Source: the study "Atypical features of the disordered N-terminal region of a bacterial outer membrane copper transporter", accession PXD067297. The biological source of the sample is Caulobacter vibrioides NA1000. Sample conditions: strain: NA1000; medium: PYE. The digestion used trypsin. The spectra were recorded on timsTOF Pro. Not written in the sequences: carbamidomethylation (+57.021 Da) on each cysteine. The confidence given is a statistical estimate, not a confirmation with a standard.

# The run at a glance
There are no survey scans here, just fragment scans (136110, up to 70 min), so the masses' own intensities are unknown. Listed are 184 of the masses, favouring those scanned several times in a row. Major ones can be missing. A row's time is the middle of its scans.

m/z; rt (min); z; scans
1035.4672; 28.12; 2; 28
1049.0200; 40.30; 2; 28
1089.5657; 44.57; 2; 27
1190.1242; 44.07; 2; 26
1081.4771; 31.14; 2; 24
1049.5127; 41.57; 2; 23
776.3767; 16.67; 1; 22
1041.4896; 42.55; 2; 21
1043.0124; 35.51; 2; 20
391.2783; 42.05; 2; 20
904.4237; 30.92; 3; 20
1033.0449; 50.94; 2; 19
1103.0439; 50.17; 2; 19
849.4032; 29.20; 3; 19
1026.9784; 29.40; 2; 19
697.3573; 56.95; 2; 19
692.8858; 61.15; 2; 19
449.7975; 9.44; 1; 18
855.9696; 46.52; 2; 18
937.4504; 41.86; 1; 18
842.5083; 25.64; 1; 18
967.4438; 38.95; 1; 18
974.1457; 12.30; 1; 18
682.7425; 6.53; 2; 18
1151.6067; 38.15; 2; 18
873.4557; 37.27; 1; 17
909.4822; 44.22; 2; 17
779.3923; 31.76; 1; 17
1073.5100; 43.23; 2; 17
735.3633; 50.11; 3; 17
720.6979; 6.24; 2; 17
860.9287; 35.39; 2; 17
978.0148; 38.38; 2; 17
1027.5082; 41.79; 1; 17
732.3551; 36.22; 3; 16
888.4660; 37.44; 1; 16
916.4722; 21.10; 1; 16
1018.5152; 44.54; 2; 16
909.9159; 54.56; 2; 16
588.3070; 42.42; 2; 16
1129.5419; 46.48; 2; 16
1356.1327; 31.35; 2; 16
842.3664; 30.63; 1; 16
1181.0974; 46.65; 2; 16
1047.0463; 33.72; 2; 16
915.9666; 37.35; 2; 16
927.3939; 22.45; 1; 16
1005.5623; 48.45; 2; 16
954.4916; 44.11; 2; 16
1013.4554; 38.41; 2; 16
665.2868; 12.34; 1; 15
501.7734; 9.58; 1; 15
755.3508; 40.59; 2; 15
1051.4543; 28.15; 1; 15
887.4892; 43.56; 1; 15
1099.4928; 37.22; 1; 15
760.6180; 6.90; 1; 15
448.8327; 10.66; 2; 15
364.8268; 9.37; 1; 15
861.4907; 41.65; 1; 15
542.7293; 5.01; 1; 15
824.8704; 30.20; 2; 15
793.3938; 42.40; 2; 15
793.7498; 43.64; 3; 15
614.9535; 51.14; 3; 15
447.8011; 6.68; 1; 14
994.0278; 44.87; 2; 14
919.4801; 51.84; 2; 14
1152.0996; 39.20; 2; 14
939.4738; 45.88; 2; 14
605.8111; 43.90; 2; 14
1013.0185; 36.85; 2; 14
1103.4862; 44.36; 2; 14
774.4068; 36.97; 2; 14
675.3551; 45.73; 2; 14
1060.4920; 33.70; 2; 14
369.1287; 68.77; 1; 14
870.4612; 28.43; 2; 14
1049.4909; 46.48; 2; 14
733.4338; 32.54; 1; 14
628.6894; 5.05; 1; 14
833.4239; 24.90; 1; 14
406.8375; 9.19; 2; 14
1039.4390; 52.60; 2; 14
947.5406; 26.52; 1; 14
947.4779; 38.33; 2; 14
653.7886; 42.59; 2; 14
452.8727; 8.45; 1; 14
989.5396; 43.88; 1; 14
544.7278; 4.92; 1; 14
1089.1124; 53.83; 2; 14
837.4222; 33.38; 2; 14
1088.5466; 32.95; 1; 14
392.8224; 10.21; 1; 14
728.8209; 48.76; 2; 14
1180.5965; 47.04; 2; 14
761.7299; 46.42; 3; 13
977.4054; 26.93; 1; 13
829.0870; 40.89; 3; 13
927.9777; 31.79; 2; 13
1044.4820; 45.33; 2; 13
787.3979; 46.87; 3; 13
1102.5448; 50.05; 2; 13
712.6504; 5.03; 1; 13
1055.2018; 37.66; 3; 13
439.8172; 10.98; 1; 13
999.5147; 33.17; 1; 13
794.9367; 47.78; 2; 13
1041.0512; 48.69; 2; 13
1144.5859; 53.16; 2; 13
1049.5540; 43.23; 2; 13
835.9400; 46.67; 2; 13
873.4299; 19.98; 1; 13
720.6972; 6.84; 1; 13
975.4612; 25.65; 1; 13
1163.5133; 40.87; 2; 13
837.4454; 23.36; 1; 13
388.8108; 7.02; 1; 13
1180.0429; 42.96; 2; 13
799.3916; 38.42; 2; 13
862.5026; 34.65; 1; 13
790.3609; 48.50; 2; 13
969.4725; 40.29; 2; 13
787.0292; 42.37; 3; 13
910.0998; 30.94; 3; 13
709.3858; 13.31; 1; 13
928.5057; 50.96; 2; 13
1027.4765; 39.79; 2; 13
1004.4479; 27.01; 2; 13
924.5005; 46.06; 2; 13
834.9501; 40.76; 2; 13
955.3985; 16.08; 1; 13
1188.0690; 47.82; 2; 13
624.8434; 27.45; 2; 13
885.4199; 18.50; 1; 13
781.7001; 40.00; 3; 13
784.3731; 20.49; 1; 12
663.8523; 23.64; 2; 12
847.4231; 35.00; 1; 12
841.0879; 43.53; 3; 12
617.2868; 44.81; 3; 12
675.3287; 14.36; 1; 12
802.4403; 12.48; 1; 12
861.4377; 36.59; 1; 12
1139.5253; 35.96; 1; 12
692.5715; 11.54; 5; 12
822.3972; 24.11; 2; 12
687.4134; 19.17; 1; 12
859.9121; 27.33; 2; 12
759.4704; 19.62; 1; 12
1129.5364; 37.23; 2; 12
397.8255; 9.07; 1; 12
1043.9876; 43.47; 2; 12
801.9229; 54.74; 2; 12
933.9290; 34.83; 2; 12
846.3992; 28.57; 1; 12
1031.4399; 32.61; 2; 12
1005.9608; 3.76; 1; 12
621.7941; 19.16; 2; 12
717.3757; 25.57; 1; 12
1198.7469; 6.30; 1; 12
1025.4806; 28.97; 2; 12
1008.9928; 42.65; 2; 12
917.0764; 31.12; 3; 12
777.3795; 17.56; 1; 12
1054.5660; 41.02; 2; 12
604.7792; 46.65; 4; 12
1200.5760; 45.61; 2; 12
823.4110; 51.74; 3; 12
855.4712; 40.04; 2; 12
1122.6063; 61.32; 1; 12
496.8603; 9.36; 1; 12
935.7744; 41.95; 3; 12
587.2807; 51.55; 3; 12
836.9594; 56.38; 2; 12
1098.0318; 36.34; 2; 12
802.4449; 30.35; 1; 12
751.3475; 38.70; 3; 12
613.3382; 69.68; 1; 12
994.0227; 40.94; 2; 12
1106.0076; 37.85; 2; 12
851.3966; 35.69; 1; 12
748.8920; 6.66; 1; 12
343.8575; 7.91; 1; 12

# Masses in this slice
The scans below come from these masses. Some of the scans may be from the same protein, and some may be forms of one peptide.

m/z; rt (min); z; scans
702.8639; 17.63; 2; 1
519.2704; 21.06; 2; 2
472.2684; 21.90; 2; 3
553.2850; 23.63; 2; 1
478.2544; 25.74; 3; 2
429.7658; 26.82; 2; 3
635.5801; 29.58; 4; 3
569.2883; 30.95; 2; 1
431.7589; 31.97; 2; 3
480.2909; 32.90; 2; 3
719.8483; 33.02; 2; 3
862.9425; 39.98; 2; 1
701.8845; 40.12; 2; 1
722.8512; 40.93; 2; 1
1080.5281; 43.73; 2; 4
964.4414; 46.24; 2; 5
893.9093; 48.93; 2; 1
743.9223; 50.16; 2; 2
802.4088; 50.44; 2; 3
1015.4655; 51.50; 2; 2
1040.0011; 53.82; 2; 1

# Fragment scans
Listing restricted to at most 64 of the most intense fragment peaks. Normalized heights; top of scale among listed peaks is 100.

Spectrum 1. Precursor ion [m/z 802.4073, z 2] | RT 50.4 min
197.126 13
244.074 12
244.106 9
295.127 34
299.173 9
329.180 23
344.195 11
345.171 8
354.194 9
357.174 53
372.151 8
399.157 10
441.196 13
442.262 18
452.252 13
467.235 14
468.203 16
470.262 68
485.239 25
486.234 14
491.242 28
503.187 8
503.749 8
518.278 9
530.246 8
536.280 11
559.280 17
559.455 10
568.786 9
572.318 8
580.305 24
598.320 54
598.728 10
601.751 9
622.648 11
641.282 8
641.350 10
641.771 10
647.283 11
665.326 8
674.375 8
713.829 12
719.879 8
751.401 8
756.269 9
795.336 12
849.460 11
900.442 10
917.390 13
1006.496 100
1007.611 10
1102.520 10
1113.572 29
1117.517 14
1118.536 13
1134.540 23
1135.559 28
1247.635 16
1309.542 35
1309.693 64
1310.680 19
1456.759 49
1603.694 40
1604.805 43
Possible peptides: {"AGDLIQPDRFPVFE": "85%"}
Fragment matches:
| m/z | ion |
|---|---|
| 295.127 | y2 |
| 491.242 | y4 |
| 1006.496 | y8 |
| 503.749 | y8^2 |
| 1134.540 | y9 |
| 1247.635 | y10 |
| 357.174 | b4 |
| 470.262 | b5 |
| 598.320 | b6 |
| 1113.572 | b10 |
| 1309.693 | b12 |
| 1456.759 | b13 |
| 1117.517 | y9-NH3 |
| 559.280 | y9-NH3^2 |
| 452.252 | b5-H2O |
| 580.305 | b6-H2O |
| 719.879 | b13-H2O^2 |
| 329.180 | a4 |
| 442.262 | a5 |
| 197.126 | int PV |
| 344.195 | int FPV |

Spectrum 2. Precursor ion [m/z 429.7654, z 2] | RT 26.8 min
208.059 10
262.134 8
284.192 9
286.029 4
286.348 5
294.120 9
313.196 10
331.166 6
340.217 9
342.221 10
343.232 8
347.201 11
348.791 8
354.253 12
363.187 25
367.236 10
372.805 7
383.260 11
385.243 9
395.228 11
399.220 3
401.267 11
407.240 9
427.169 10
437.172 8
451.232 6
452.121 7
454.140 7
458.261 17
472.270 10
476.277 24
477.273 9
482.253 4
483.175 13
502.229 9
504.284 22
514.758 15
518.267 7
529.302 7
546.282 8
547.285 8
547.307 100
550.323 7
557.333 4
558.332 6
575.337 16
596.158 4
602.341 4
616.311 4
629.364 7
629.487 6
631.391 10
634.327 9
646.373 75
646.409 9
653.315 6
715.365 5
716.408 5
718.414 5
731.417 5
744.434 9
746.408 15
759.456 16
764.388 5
Possible peptides: {"VIVALTDK": "99%"}
Fragment matches:
| m/z | ion |
|---|---|
| 363.187 | y3 |
| 476.277 | y4 |
| 547.307 | y5 |
| 646.373 | y6 |
| 759.456 | y7 |
| 383.260 | b4 |
| 458.261 | y4-H2O |
| 529.302 | y5-H2O |
| 385.243 | int VALT |

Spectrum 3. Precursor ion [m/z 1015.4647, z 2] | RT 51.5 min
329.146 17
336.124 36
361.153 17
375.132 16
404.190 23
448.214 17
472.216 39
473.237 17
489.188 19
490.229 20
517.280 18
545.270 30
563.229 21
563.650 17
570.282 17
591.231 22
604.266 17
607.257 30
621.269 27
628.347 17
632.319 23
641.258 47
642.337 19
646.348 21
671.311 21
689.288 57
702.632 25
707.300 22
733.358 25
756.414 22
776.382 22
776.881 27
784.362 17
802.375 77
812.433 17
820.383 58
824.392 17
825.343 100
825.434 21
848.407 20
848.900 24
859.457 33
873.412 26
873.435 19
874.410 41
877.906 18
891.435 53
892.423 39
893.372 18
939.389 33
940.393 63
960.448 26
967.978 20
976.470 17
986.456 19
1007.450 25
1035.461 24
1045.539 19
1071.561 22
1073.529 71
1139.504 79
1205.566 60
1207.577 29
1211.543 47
Possible peptides: {"GSTTMQTLASLNPSFTGMGE": "90%"}
Fragment matches:
| m/z | ion |
|---|---|
| 336.124 | y3 |
| 641.258 | y6 |
| 825.343 | y8 |
| 939.389 | y9 |
| 1139.504 | y11 |
| 707.300 | b7 |
| 820.383 | b8 |
| 891.435 | b9 |
| 1205.566 | b12 |
| 375.132 | y4-H2O |
| 329.146 | b4-H2O |
| 689.288 | b7-H2O |
| 802.375 | b8-H2O |
| 873.412 | b9-H2O |
| 874.410 | b9-NH3 |
| 960.448 | b10-H2O |
| 1073.529 | b11-H2O |
| 361.153 | int TMQ |
| 490.229 | int PSFTG |
| 621.269 | int PSFTGM |

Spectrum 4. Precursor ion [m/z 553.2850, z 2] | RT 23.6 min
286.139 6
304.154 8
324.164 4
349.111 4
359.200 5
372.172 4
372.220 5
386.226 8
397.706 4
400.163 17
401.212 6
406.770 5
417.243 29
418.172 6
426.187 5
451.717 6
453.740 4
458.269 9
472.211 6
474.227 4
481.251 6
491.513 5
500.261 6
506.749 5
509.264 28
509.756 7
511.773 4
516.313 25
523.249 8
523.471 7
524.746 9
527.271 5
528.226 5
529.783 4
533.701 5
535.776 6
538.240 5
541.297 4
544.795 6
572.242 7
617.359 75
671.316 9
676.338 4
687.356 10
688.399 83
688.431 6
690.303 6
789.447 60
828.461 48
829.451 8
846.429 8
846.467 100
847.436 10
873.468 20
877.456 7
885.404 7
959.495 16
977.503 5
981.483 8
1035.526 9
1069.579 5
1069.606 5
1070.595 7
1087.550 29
Possible peptides: {"AGMGTATVIER": "99%"}
Fragment matches:
| m/z | ion |
|---|---|
| 417.243 | y3 |
| 516.313 | y4 |
| 617.359 | y5 |
| 688.399 | y6 |
| 789.447 | y7 |
| 846.467 | y8 |
| 977.503 | y9 |
| 418.172 | b5 |
| 386.226 | y7-H2O^2 |
| 828.461 | y8-H2O |
| 829.451 | y8-NH3 |
| 959.495 | y9-H2O |
| 400.163 | b5-H2O |
| 572.242 | b7-H2O |
| 671.316 | b8-H2O |

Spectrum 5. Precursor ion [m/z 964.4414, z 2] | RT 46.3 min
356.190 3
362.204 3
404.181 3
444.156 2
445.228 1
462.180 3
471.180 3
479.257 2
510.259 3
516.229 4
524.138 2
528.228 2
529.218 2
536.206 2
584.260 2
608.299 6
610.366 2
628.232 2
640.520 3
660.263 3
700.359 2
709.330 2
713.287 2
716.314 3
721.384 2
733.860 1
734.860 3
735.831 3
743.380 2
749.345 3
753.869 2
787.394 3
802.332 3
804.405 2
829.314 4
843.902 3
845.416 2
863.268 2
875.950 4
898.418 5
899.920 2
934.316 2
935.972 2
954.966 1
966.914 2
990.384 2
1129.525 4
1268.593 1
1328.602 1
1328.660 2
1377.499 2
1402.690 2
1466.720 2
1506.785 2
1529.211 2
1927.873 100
Possible peptides: {"MGDTGPTAADLVNTLDHAE": "90%"}
Fragment matches:
| m/z | ion |
|---|---|
| 471.180 | y4 |
| 584.260 | y5 |
| 898.418 | y8 |
| 1268.593 | y12 |
| 1466.720 | y14 |
| 733.860 | y14^2 |
| 660.263 | b7 |
| 802.332 | b9 |
| 1129.525 | b12 |
| 753.869 | y15-NH3^2 |
| 444.156 | b5-H2O |
| 713.287 | b8-H2O |

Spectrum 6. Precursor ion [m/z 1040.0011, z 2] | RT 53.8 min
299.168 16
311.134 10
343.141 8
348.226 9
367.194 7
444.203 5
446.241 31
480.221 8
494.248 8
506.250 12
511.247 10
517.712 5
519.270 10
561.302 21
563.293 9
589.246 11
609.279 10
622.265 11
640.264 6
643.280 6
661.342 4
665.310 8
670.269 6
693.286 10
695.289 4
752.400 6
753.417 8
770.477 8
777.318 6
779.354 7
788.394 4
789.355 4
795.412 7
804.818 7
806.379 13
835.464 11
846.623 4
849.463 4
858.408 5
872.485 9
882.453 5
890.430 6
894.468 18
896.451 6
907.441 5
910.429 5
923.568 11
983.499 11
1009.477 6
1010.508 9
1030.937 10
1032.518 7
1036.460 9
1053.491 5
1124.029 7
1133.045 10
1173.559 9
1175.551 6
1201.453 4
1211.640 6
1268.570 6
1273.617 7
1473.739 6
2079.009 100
Possible peptides: {"IANFCSLTYDVSFPVMSK": "90%"}
Fragment matches:
| m/z | ion |
|---|---|
| 561.302 | y5 |
| 795.412 | y7 |
| 894.468 | y8 |
| 1273.617 | y11 |
| 1473.739 | y13 |
| 299.168 | b3 |
| 446.241 | b4 |
| 806.379 | b7 |
| 907.441 | b8 |
| 589.246 | b5-NH3 |
| 789.355 | b7-NH3 |
| 1053.491 | b9-NH3 |
| 2079.009 | precursor |

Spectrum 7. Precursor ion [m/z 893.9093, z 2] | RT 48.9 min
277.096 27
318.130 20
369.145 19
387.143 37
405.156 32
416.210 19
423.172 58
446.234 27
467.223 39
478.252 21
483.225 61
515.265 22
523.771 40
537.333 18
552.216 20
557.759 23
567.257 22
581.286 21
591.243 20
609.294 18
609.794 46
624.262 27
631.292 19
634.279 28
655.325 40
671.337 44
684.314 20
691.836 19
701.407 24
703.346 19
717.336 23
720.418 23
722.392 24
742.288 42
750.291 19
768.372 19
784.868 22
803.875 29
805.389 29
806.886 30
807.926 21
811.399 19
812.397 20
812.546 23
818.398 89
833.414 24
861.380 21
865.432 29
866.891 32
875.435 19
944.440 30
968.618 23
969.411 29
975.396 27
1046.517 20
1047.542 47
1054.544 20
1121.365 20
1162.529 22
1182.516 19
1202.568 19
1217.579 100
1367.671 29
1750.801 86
Possible peptides: none found

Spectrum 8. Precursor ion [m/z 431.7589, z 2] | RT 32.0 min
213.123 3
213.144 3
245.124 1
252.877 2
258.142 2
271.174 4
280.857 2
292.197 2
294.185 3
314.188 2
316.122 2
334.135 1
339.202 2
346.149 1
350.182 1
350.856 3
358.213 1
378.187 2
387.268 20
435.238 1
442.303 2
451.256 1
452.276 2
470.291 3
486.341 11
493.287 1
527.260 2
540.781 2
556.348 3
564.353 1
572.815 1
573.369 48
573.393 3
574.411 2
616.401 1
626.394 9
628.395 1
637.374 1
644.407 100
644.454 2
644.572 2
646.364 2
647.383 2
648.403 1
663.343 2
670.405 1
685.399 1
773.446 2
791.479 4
Possible peptides: {"AFASVVLR": "99%"}
Fragment matches:
| m/z | ion |
|---|---|
| 387.268 | y3 |
| 486.341 | y4 |
| 573.369 | y5 |
| 644.407 | y6 |
| 791.479 | y7 |
| 271.174 | y2-NH3 |
| 556.348 | y5-NH3 |
| 626.394 | y6-H2O |
| 670.405 | b7-H2O |
| 258.142 | int ASV |

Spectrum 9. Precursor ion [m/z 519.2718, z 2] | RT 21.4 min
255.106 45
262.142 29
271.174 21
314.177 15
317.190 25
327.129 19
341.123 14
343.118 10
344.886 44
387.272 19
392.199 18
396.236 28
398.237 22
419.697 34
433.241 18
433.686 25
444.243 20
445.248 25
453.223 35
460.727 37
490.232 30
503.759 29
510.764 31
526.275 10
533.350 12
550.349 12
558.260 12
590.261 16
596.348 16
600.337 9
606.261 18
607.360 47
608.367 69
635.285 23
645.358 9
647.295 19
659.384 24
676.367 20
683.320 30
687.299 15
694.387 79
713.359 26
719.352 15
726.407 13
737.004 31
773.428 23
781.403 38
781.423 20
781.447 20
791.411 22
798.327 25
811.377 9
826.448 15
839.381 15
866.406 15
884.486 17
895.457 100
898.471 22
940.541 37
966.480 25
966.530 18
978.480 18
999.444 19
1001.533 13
Possible peptides: {"AANSSGYVLR": "99%"}
Fragment matches:
| m/z | ion |
|---|---|
| 387.272 | y3 |
| 607.360 | y5 |
| 694.387 | y6 |
| 781.423 | y7 |
| 895.457 | y8 |
| 271.174 | y2-NH3 |
| 676.367 | y6-H2O |
| 327.129 | b4-NH3 |
| 510.764 | precursor-NH3^2 |

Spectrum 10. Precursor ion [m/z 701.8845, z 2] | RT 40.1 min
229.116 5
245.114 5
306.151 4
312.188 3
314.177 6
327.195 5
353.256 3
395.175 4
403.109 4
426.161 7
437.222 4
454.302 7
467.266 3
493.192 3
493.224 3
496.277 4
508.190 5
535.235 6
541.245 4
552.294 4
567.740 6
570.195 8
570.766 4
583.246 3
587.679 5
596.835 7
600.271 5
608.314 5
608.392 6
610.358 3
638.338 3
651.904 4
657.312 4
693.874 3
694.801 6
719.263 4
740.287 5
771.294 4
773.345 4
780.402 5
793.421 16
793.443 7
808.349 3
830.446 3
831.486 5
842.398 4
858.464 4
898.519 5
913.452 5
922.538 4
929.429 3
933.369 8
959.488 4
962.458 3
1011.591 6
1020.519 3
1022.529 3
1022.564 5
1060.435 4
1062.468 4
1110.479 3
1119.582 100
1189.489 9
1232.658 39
Possible peptides: {"AVLPTGASVVAFDR": "90%"}
Fragment matches:
| m/z | ion |
|---|---|
| 793.421 | y7 |
| 1022.529 | y10 |
| 1119.582 | y11 |
| 1232.658 | y12 |
| 610.358 | b7 |

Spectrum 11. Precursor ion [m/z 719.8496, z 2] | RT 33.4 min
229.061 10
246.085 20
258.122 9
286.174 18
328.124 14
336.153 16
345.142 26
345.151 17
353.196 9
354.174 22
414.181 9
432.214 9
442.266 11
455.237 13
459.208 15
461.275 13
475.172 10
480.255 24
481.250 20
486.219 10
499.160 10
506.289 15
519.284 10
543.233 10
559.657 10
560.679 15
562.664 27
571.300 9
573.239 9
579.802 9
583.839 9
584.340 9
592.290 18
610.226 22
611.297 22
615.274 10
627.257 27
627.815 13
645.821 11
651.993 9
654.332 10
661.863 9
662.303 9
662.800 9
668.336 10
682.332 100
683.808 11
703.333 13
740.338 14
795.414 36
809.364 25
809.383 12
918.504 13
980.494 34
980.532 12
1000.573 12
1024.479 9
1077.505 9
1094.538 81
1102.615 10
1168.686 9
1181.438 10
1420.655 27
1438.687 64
Possible peptides: {"MNVNGGAIAMGHPLG": "99%"}
Fragment matches:
| m/z | ion |
|---|---|
| 286.174 | y3 |
| 480.255 | y5 |
| 611.297 | y6 |
| 682.332 | y7 |
| 795.414 | y8 |
| 980.494 | y11 |
| 1094.538 | y12 |
| 654.332 | y14^2 |
| 459.208 | b4 |
| 573.239 | b6 |
| 1077.505 | y12-NH3 |
| 645.821 | y14-NH3^2 |
| 229.061 | b2-NH3 |
| 627.257 | b7-NH3 |
| 740.338 | b8-NH3 |
| 1438.687 | precursor |

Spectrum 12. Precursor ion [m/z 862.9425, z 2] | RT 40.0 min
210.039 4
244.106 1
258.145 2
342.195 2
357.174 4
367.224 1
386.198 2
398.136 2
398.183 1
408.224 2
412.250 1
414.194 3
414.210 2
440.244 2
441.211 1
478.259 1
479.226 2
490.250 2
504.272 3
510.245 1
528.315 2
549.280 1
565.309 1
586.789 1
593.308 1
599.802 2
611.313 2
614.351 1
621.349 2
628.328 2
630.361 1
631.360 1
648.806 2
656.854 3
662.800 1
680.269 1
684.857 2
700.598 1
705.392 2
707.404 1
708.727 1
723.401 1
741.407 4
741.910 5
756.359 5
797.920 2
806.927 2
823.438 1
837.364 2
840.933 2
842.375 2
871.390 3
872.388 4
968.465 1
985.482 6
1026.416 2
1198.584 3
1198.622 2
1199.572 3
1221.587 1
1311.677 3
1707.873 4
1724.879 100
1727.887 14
Possible peptides: {"DQLGLTLLDHDETVR": "99%"}
Fragment matches:
| m/z | ion |
|---|---|
| 504.272 | y4 |
| 756.359 | y6 |
| 871.390 | y7 |
| 549.280 | y9^2 |
| 1198.622 | y10 |
| 599.802 | y10^2 |
| 1311.677 | y11 |
| 684.857 | y12^2 |
| 357.174 | b3 |
| 414.194 | b4 |
| 628.328 | b6 |
| 741.407 | b7 |
| 1221.587 | b11 |
| 611.313 | b11^2 |
| 510.245 | b5-NH3 |
| 723.401 | b7-H2O |
| 386.198 | a4 |
| 1724.879 | precursor |

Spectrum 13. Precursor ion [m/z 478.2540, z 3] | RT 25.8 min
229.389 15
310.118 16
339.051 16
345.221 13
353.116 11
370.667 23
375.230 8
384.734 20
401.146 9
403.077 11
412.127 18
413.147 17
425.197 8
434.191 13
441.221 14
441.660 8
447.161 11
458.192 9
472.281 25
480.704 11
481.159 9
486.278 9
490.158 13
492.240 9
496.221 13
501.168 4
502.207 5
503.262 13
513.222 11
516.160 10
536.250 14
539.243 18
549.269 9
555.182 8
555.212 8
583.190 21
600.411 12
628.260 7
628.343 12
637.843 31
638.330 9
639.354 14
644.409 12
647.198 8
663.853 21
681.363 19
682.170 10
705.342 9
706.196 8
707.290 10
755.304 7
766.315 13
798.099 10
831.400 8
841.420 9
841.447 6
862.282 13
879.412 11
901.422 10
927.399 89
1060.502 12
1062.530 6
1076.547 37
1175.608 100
Possible peptides: {"ASVVAFDRDPTVR": "99%"}
Fragment matches:
| m/z | ion |
|---|---|
| 375.230 | y3 |
| 472.281 | y4 |
| 503.262 | y8^2 |
| 1076.547 | y9 |
| 1175.608 | y10 |
| 637.843 | y11^2 |
| 681.363 | y12^2 |
| 841.420 | y7-NH3 |

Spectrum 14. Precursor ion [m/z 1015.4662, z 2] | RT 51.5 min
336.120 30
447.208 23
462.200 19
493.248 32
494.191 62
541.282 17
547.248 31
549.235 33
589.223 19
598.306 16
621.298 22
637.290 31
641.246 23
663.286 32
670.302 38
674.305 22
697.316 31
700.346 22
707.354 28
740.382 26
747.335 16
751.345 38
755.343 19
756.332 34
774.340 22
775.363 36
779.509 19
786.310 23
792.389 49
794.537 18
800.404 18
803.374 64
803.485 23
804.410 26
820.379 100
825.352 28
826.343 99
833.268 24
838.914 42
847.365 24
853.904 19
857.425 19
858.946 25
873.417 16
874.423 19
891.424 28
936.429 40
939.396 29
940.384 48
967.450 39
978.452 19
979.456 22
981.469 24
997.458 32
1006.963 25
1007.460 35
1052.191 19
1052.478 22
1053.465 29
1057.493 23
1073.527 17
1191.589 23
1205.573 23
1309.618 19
The same precursor as scan 3 and at about the same time. Recurring here: scan 3's b8, b9, b12, y3, y8 and y9.
Possible peptides: {"GSTTMQTLASLNPSFTGMGE": "85%"}
Fragment matches:
| m/z | ion |
|---|---|
| 336.120 | y3 |
| 494.191 | y5 |
| 825.352 | y8 |
| 939.396 | y9 |
| 1052.478 | y10 |
| 820.379 | b8 |
| 891.424 | b9 |
| 978.452 | b10 |
| 1205.573 | b12 |
| 589.223 | b6-NH3 |
| 803.374 | b8-NH3 |
| 873.417 | b9-H2O |
| 1073.527 | b11-H2O |
| 792.389 | a8 |
| 1006.963 | precursor-NH3^2 |
| 462.200 | int TTMQ |
| 979.456 | b10 iso1 |
| 1007.460 | precursor-NH3^2 iso1 |

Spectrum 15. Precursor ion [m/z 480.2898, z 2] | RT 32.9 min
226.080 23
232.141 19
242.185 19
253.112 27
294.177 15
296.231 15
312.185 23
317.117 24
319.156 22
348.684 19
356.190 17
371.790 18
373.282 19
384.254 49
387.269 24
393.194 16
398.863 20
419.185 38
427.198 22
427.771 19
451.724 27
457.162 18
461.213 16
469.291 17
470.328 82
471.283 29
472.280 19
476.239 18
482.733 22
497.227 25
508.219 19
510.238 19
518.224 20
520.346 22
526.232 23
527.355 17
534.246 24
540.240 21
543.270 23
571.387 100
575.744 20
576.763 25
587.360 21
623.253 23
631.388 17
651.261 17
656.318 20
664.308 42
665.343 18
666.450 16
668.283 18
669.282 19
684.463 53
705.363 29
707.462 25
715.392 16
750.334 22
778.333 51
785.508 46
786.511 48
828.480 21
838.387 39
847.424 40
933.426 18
Possible peptides: {"SSTLTPLLK": "99%"}
Fragment matches:
| m/z | ion |
|---|---|
| 373.282 | y3 |
| 470.328 | y4 |
| 571.387 | y5 |
| 684.463 | y6 |
| 785.508 | y7 |
| 242.185 | y2-H2O |
| 666.450 | y6-H2O |
| 384.254 | y7-H2O^2 |
| 427.771 | y8-H2O^2 |
| 471.283 | precursor-H2O^2 |

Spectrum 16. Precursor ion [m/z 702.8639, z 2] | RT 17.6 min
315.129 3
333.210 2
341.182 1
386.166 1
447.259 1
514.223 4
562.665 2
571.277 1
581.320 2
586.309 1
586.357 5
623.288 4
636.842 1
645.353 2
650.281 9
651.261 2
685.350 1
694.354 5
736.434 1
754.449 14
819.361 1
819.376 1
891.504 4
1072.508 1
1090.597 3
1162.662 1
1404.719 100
Possible peptides: {"DQAAQHPAPGVSVK": "99%"}
Fragment matches:
| m/z | ion |
|---|---|
| 333.210 | y3 |
| 586.357 | y6 |
| 754.449 | y8 |
| 891.504 | y9 |
| 1090.597 | y11 |
| 581.320 | y12^2 |
| 645.353 | y13^2 |
| 315.129 | b3 |
| 386.166 | b4 |
| 514.223 | b5 |
| 819.376 | b8 |
| 1072.508 | b11 |
| 736.434 | y8-H2O |
| 636.842 | y13-NH3^2 |
| 571.277 | b12-H2O^2 |
| 694.354 | precursor-NH3^2 |
| 1404.719 | precursor |
| 341.182 | int PGVS |

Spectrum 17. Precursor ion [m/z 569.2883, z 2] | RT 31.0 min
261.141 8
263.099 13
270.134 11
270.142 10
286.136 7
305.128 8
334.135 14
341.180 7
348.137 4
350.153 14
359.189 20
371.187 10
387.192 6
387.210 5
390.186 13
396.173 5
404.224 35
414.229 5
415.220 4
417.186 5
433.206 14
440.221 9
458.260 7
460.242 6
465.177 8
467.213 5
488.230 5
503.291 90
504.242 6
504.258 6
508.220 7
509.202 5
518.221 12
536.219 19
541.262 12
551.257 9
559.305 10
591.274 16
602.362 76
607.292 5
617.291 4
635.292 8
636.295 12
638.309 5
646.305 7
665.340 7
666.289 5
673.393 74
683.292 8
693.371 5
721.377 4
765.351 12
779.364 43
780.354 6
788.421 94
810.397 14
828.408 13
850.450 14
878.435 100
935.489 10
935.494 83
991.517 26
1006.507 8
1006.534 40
Possible peptides: {"MAFDAVVTQR": "99%"}
Fragment matches:
| m/z | ion |
|---|---|
| 404.224 | y3 |
| 503.291 | y4 |
| 602.362 | y5 |
| 673.393 | y6 |
| 788.421 | y7 |
| 935.494 | y8 |
| 1006.534 | y9 |
| 350.153 | b3 |
| 465.177 | b4 |
| 536.219 | b5 |
| 635.292 | b6 |
| 387.192 | y3-NH3 |
| 508.220 | a5 |
| 607.292 | a6 |
| 433.206 | int FDAV |

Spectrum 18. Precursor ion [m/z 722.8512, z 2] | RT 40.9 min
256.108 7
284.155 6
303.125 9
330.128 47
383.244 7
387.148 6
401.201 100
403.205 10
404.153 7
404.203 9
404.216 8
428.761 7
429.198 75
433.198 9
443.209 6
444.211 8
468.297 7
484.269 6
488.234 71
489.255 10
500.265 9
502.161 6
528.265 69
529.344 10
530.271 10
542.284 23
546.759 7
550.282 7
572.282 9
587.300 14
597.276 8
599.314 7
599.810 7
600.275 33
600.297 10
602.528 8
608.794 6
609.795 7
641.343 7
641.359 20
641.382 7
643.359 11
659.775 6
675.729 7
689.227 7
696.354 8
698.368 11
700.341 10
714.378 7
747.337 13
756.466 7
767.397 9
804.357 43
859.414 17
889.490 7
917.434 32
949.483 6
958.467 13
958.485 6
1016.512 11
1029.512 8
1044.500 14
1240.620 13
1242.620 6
Possible peptides: {"VDDVVLGCVSPVGE": "99%"}
Fragment matches:
| m/z | ion |
|---|---|
| 401.201 | y4 |
| 488.234 | y5 |
| 587.300 | y6 |
| 747.337 | y7 |
| 804.357 | y8 |
| 917.434 | y9 |
| 1016.512 | y10 |
| 330.128 | b3 |
| 429.198 | b4 |
| 528.265 | b5 |
| 641.343 | b6 |
| 698.368 | b7 |
| 1044.500 | b10 |
| 1240.620 | b12 |

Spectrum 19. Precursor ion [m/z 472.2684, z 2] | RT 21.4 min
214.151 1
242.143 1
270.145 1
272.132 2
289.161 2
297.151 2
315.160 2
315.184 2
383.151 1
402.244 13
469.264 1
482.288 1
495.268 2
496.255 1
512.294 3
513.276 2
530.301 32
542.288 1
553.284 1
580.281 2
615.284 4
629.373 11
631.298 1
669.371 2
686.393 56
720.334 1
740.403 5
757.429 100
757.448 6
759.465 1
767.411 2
Possible peptides: {"SVAGVQINR": "99%"}
Fragment matches:
| m/z | ion |
|---|---|
| 289.161 | y2 |
| 402.244 | y3 |
| 530.301 | y4 |
| 629.373 | y5 |
| 315.184 | y5^2 |
| 686.393 | y6 |
| 757.429 | y7 |
| 542.288 | b6 |
| 272.132 | y2-NH3 |
| 512.294 | y4-H2O |
| 513.276 | y4-NH3 |
| 669.371 | y6-NH3 |
| 740.403 | y7-NH3 |
| 297.151 | b4-H2O |

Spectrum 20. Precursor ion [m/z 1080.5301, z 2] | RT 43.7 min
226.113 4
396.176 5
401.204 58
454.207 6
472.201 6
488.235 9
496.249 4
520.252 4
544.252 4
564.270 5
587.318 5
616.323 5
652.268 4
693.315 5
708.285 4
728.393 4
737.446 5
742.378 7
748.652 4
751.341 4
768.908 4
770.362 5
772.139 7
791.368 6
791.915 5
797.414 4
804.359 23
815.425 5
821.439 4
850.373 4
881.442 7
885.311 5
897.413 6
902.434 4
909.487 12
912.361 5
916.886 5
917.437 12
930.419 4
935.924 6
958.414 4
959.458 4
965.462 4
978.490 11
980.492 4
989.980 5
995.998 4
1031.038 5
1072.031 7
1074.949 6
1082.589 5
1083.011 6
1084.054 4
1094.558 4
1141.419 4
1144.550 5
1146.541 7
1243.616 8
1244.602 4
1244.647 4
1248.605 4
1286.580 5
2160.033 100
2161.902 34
Compared with scan 18, this peptide measures about 715.36 Da heavier. The peaks in common include that scan's y4, y5, y8 and y9. Shifted by that mass: that scan's b4 to 1144.550 (b11 here), b5 to 1243.616 (b12 here).
Possible peptides: {"NGLDTSKVDDVVLGCVSPVGE": "90%"}
Fragment matches:
| m/z | ion |
|---|---|
| 401.204 | y4 |
| 488.235 | y5 |
| 804.359 | y8 |
| 917.437 | y9 |
| 815.425 | b8 |
| 1144.550 | b11 |
| 1243.616 | b12 |
| 978.490 | b19^2 |
| 797.414 | b8-H2O |

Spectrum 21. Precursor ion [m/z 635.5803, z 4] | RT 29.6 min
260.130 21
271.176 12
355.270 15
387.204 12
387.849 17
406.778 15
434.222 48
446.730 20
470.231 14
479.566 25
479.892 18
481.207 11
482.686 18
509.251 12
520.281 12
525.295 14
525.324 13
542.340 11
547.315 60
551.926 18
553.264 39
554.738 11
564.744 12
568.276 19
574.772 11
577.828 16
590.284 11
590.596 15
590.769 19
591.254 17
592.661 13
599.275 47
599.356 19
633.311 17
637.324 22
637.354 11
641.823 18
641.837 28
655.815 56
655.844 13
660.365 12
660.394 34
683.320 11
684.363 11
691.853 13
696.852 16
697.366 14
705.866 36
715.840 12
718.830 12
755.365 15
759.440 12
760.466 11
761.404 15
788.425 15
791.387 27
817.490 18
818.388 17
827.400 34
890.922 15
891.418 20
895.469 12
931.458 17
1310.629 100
Possible peptides: {"VNHVHHAGNSSGIVDGAAGVLIGTKE": "90%"}
Fragment matches:
| m/z | ion |
|---|---|
| 434.222 | y4 |
| 547.315 | y5 |
| 660.394 | y6 |
| 697.366 | y22^3 |
| 599.275 | b12^2 |
| 1310.629 | b13 |
| 655.815 | b13^2 |
| 791.387 | b16^2 |
| 890.922 | b19^2 |
| 590.284 | b12-H2O^2 |
| 590.769 | b12-NH3^2 |
| 696.852 | b14-NH3^2 |
| 818.388 | b17-NH3^2 |
| 931.458 | b20-H2O^2 |
| 891.418 | b19^2 iso1 |

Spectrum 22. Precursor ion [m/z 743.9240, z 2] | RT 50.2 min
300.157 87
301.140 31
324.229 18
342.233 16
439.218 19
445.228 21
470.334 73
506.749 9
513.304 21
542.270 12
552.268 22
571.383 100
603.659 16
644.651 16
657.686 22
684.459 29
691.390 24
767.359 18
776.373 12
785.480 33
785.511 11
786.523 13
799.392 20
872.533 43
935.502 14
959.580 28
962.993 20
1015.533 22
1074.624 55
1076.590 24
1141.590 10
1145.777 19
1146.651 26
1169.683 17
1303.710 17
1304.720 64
Against scan 15, the neutral mass is about 527.27 Da heavier. Recurring here: scan 15's y4, y5, y6 and y7.
Possible peptides: {"ALDLDSSTLTPLLK": "99%"}
Fragment matches:
| m/z | ion |
|---|---|
| 470.334 | y4 |
| 571.383 | y5 |
| 684.459 | y6 |
| 785.511 | y7 |
| 872.533 | y8 |
| 959.580 | y9 |
| 1074.624 | y10 |
| 300.157 | b3 |
| 1169.683 | y11-H2O |
| 324.229 | int PLL |

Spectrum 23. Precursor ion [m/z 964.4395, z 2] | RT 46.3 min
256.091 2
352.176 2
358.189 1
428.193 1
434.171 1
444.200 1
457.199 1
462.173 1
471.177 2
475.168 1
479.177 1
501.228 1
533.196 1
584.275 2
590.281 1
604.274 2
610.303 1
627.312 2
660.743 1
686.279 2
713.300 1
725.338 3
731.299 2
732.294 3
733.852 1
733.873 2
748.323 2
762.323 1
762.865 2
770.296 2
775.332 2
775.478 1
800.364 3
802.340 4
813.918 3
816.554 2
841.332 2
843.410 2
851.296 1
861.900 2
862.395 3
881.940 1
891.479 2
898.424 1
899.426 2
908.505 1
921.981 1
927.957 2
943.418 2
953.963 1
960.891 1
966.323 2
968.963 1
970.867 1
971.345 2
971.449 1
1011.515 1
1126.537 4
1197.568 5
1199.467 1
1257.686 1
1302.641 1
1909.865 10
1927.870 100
Same precursor as scan 5 and at about the same time. Recurring here: scan 5's b9, y4, y8 and y14^2.
Possible peptides: {"MGDTGPTAADLVNTLDHAE": "90%"}
Fragment matches:
| m/z | ion |
|---|---|
| 471.177 | y4 |
| 584.275 | y5 |
| 898.424 | y8 |
| 1011.515 | y9 |
| 1126.537 | y10 |
| 1197.568 | y11 |
| 733.852 | y14^2 |
| 462.173 | b5 |
| 731.299 | b8 |
| 802.340 | b9 |
| 590.281 | y11-H2O^2 |
| 725.338 | y14-NH3^2 |
| 861.900 | y17-NH3^2 |
| 713.300 | b8-H2O |
| 434.171 | a5 |
| 1927.870 | precursor |
| 862.395 | y17-NH3^2 iso1 |

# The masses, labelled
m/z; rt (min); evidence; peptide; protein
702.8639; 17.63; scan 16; DQAAQHPAPGVSVK; acrB3
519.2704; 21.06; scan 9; AANSSGYVLR; acrB3
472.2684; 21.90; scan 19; SVAGVQINR; 3-ketoacyl-CoA thiolase (A0A0H3C565)
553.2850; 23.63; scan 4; AGMGTATVIER; 3-ketoacyl-CoA thiolase (A0A0H3C565)
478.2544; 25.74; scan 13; ASVVAFDRDPTVR; rsmH
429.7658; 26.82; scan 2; VIVALTDK; MarR-family transcriptional regulator (A0A0H3C6T1)
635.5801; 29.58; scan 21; VNHVHHAGNSSGIVDGAAGVLIGTKE; 3-ketoacyl-CoA thiolase (A0A0H3C565)
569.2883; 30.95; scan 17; MAFDAVVTQR; 3-ketoacyl-CoA thiolase (A0A0H3C565)
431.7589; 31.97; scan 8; AFASVVLR; 3-ketoacyl-CoA thiolase (A0A0H3C565)
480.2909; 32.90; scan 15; SSTLTPLLK; MarR-family transcriptional regulator (A0A0H3C6T1)
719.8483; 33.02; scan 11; MNVNGGAIAMGHPLG; 3-ketoacyl-CoA thiolase (A0A0H3C565)
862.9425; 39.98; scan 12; DQLGLTLLDHDETVR; 3-ketoacyl-CoA thiolase (A0A0H3C565)
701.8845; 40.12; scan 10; AVLPTGASVVAFDR; rsmH
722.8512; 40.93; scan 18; VDDVVLGCVSPVGE; 3-ketoacyl-CoA thiolase (A0A0H3C565)
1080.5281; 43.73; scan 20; NGLDTSKVDDVVLGCVSPVGE; 3-ketoacyl-CoA thiolase (A0A0H3C565)
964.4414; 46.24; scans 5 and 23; MGDTGPTAADLVNTLDHAE; rsmH
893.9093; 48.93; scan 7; unlabelled; -
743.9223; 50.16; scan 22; ALDLDSSTLTPLLK; MarR-family transcriptional regulator (A0A0H3C6T1)
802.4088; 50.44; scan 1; AGDLIQPDRFPVFE; lipB
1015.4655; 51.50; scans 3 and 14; GSTTMQTLASLNPSFTGMGE; 3-ketoacyl-CoA thiolase (A0A0H3C565)
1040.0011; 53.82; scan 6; IANFCSLTYDVSFPVMSK; Glutathione peroxidase (A0A0H3C8V1)

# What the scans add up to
- Scans 2, 15 and 22: 3 peptides of MarR-family transcriptional regulator (CCNA_00962, A0A0H3C6T1). These scans cover residues 70-83 and 103-110 of its 148 residues.
- Scans 3, 4, 8, 11, 12, 14, 17, 18, 19, 20 and 21: 10 peptides of 3-ketoacyl-CoA thiolase (CCNA_00075, A0A0H3C565). These scans cover residues 43-63, 81-89, 195-239, 246-271, 327-334, 346-360 and 390-400 of its 401 residues.
- Scans 5, 10, 13 and 23: 3 peptides of Ribosomal RNA small subunit methyltransferase H (rsmH, B8H0A2). These scans cover residues 39-57 and 120-138 of its 311 residues.
- Scans 9 and 16: 2 peptides of Cation/multidrug efflux pump, AcrB family (acrB3, A0A0H3C7I8). These scans cover residues 246-255 and 833-846 of its 1047 residues.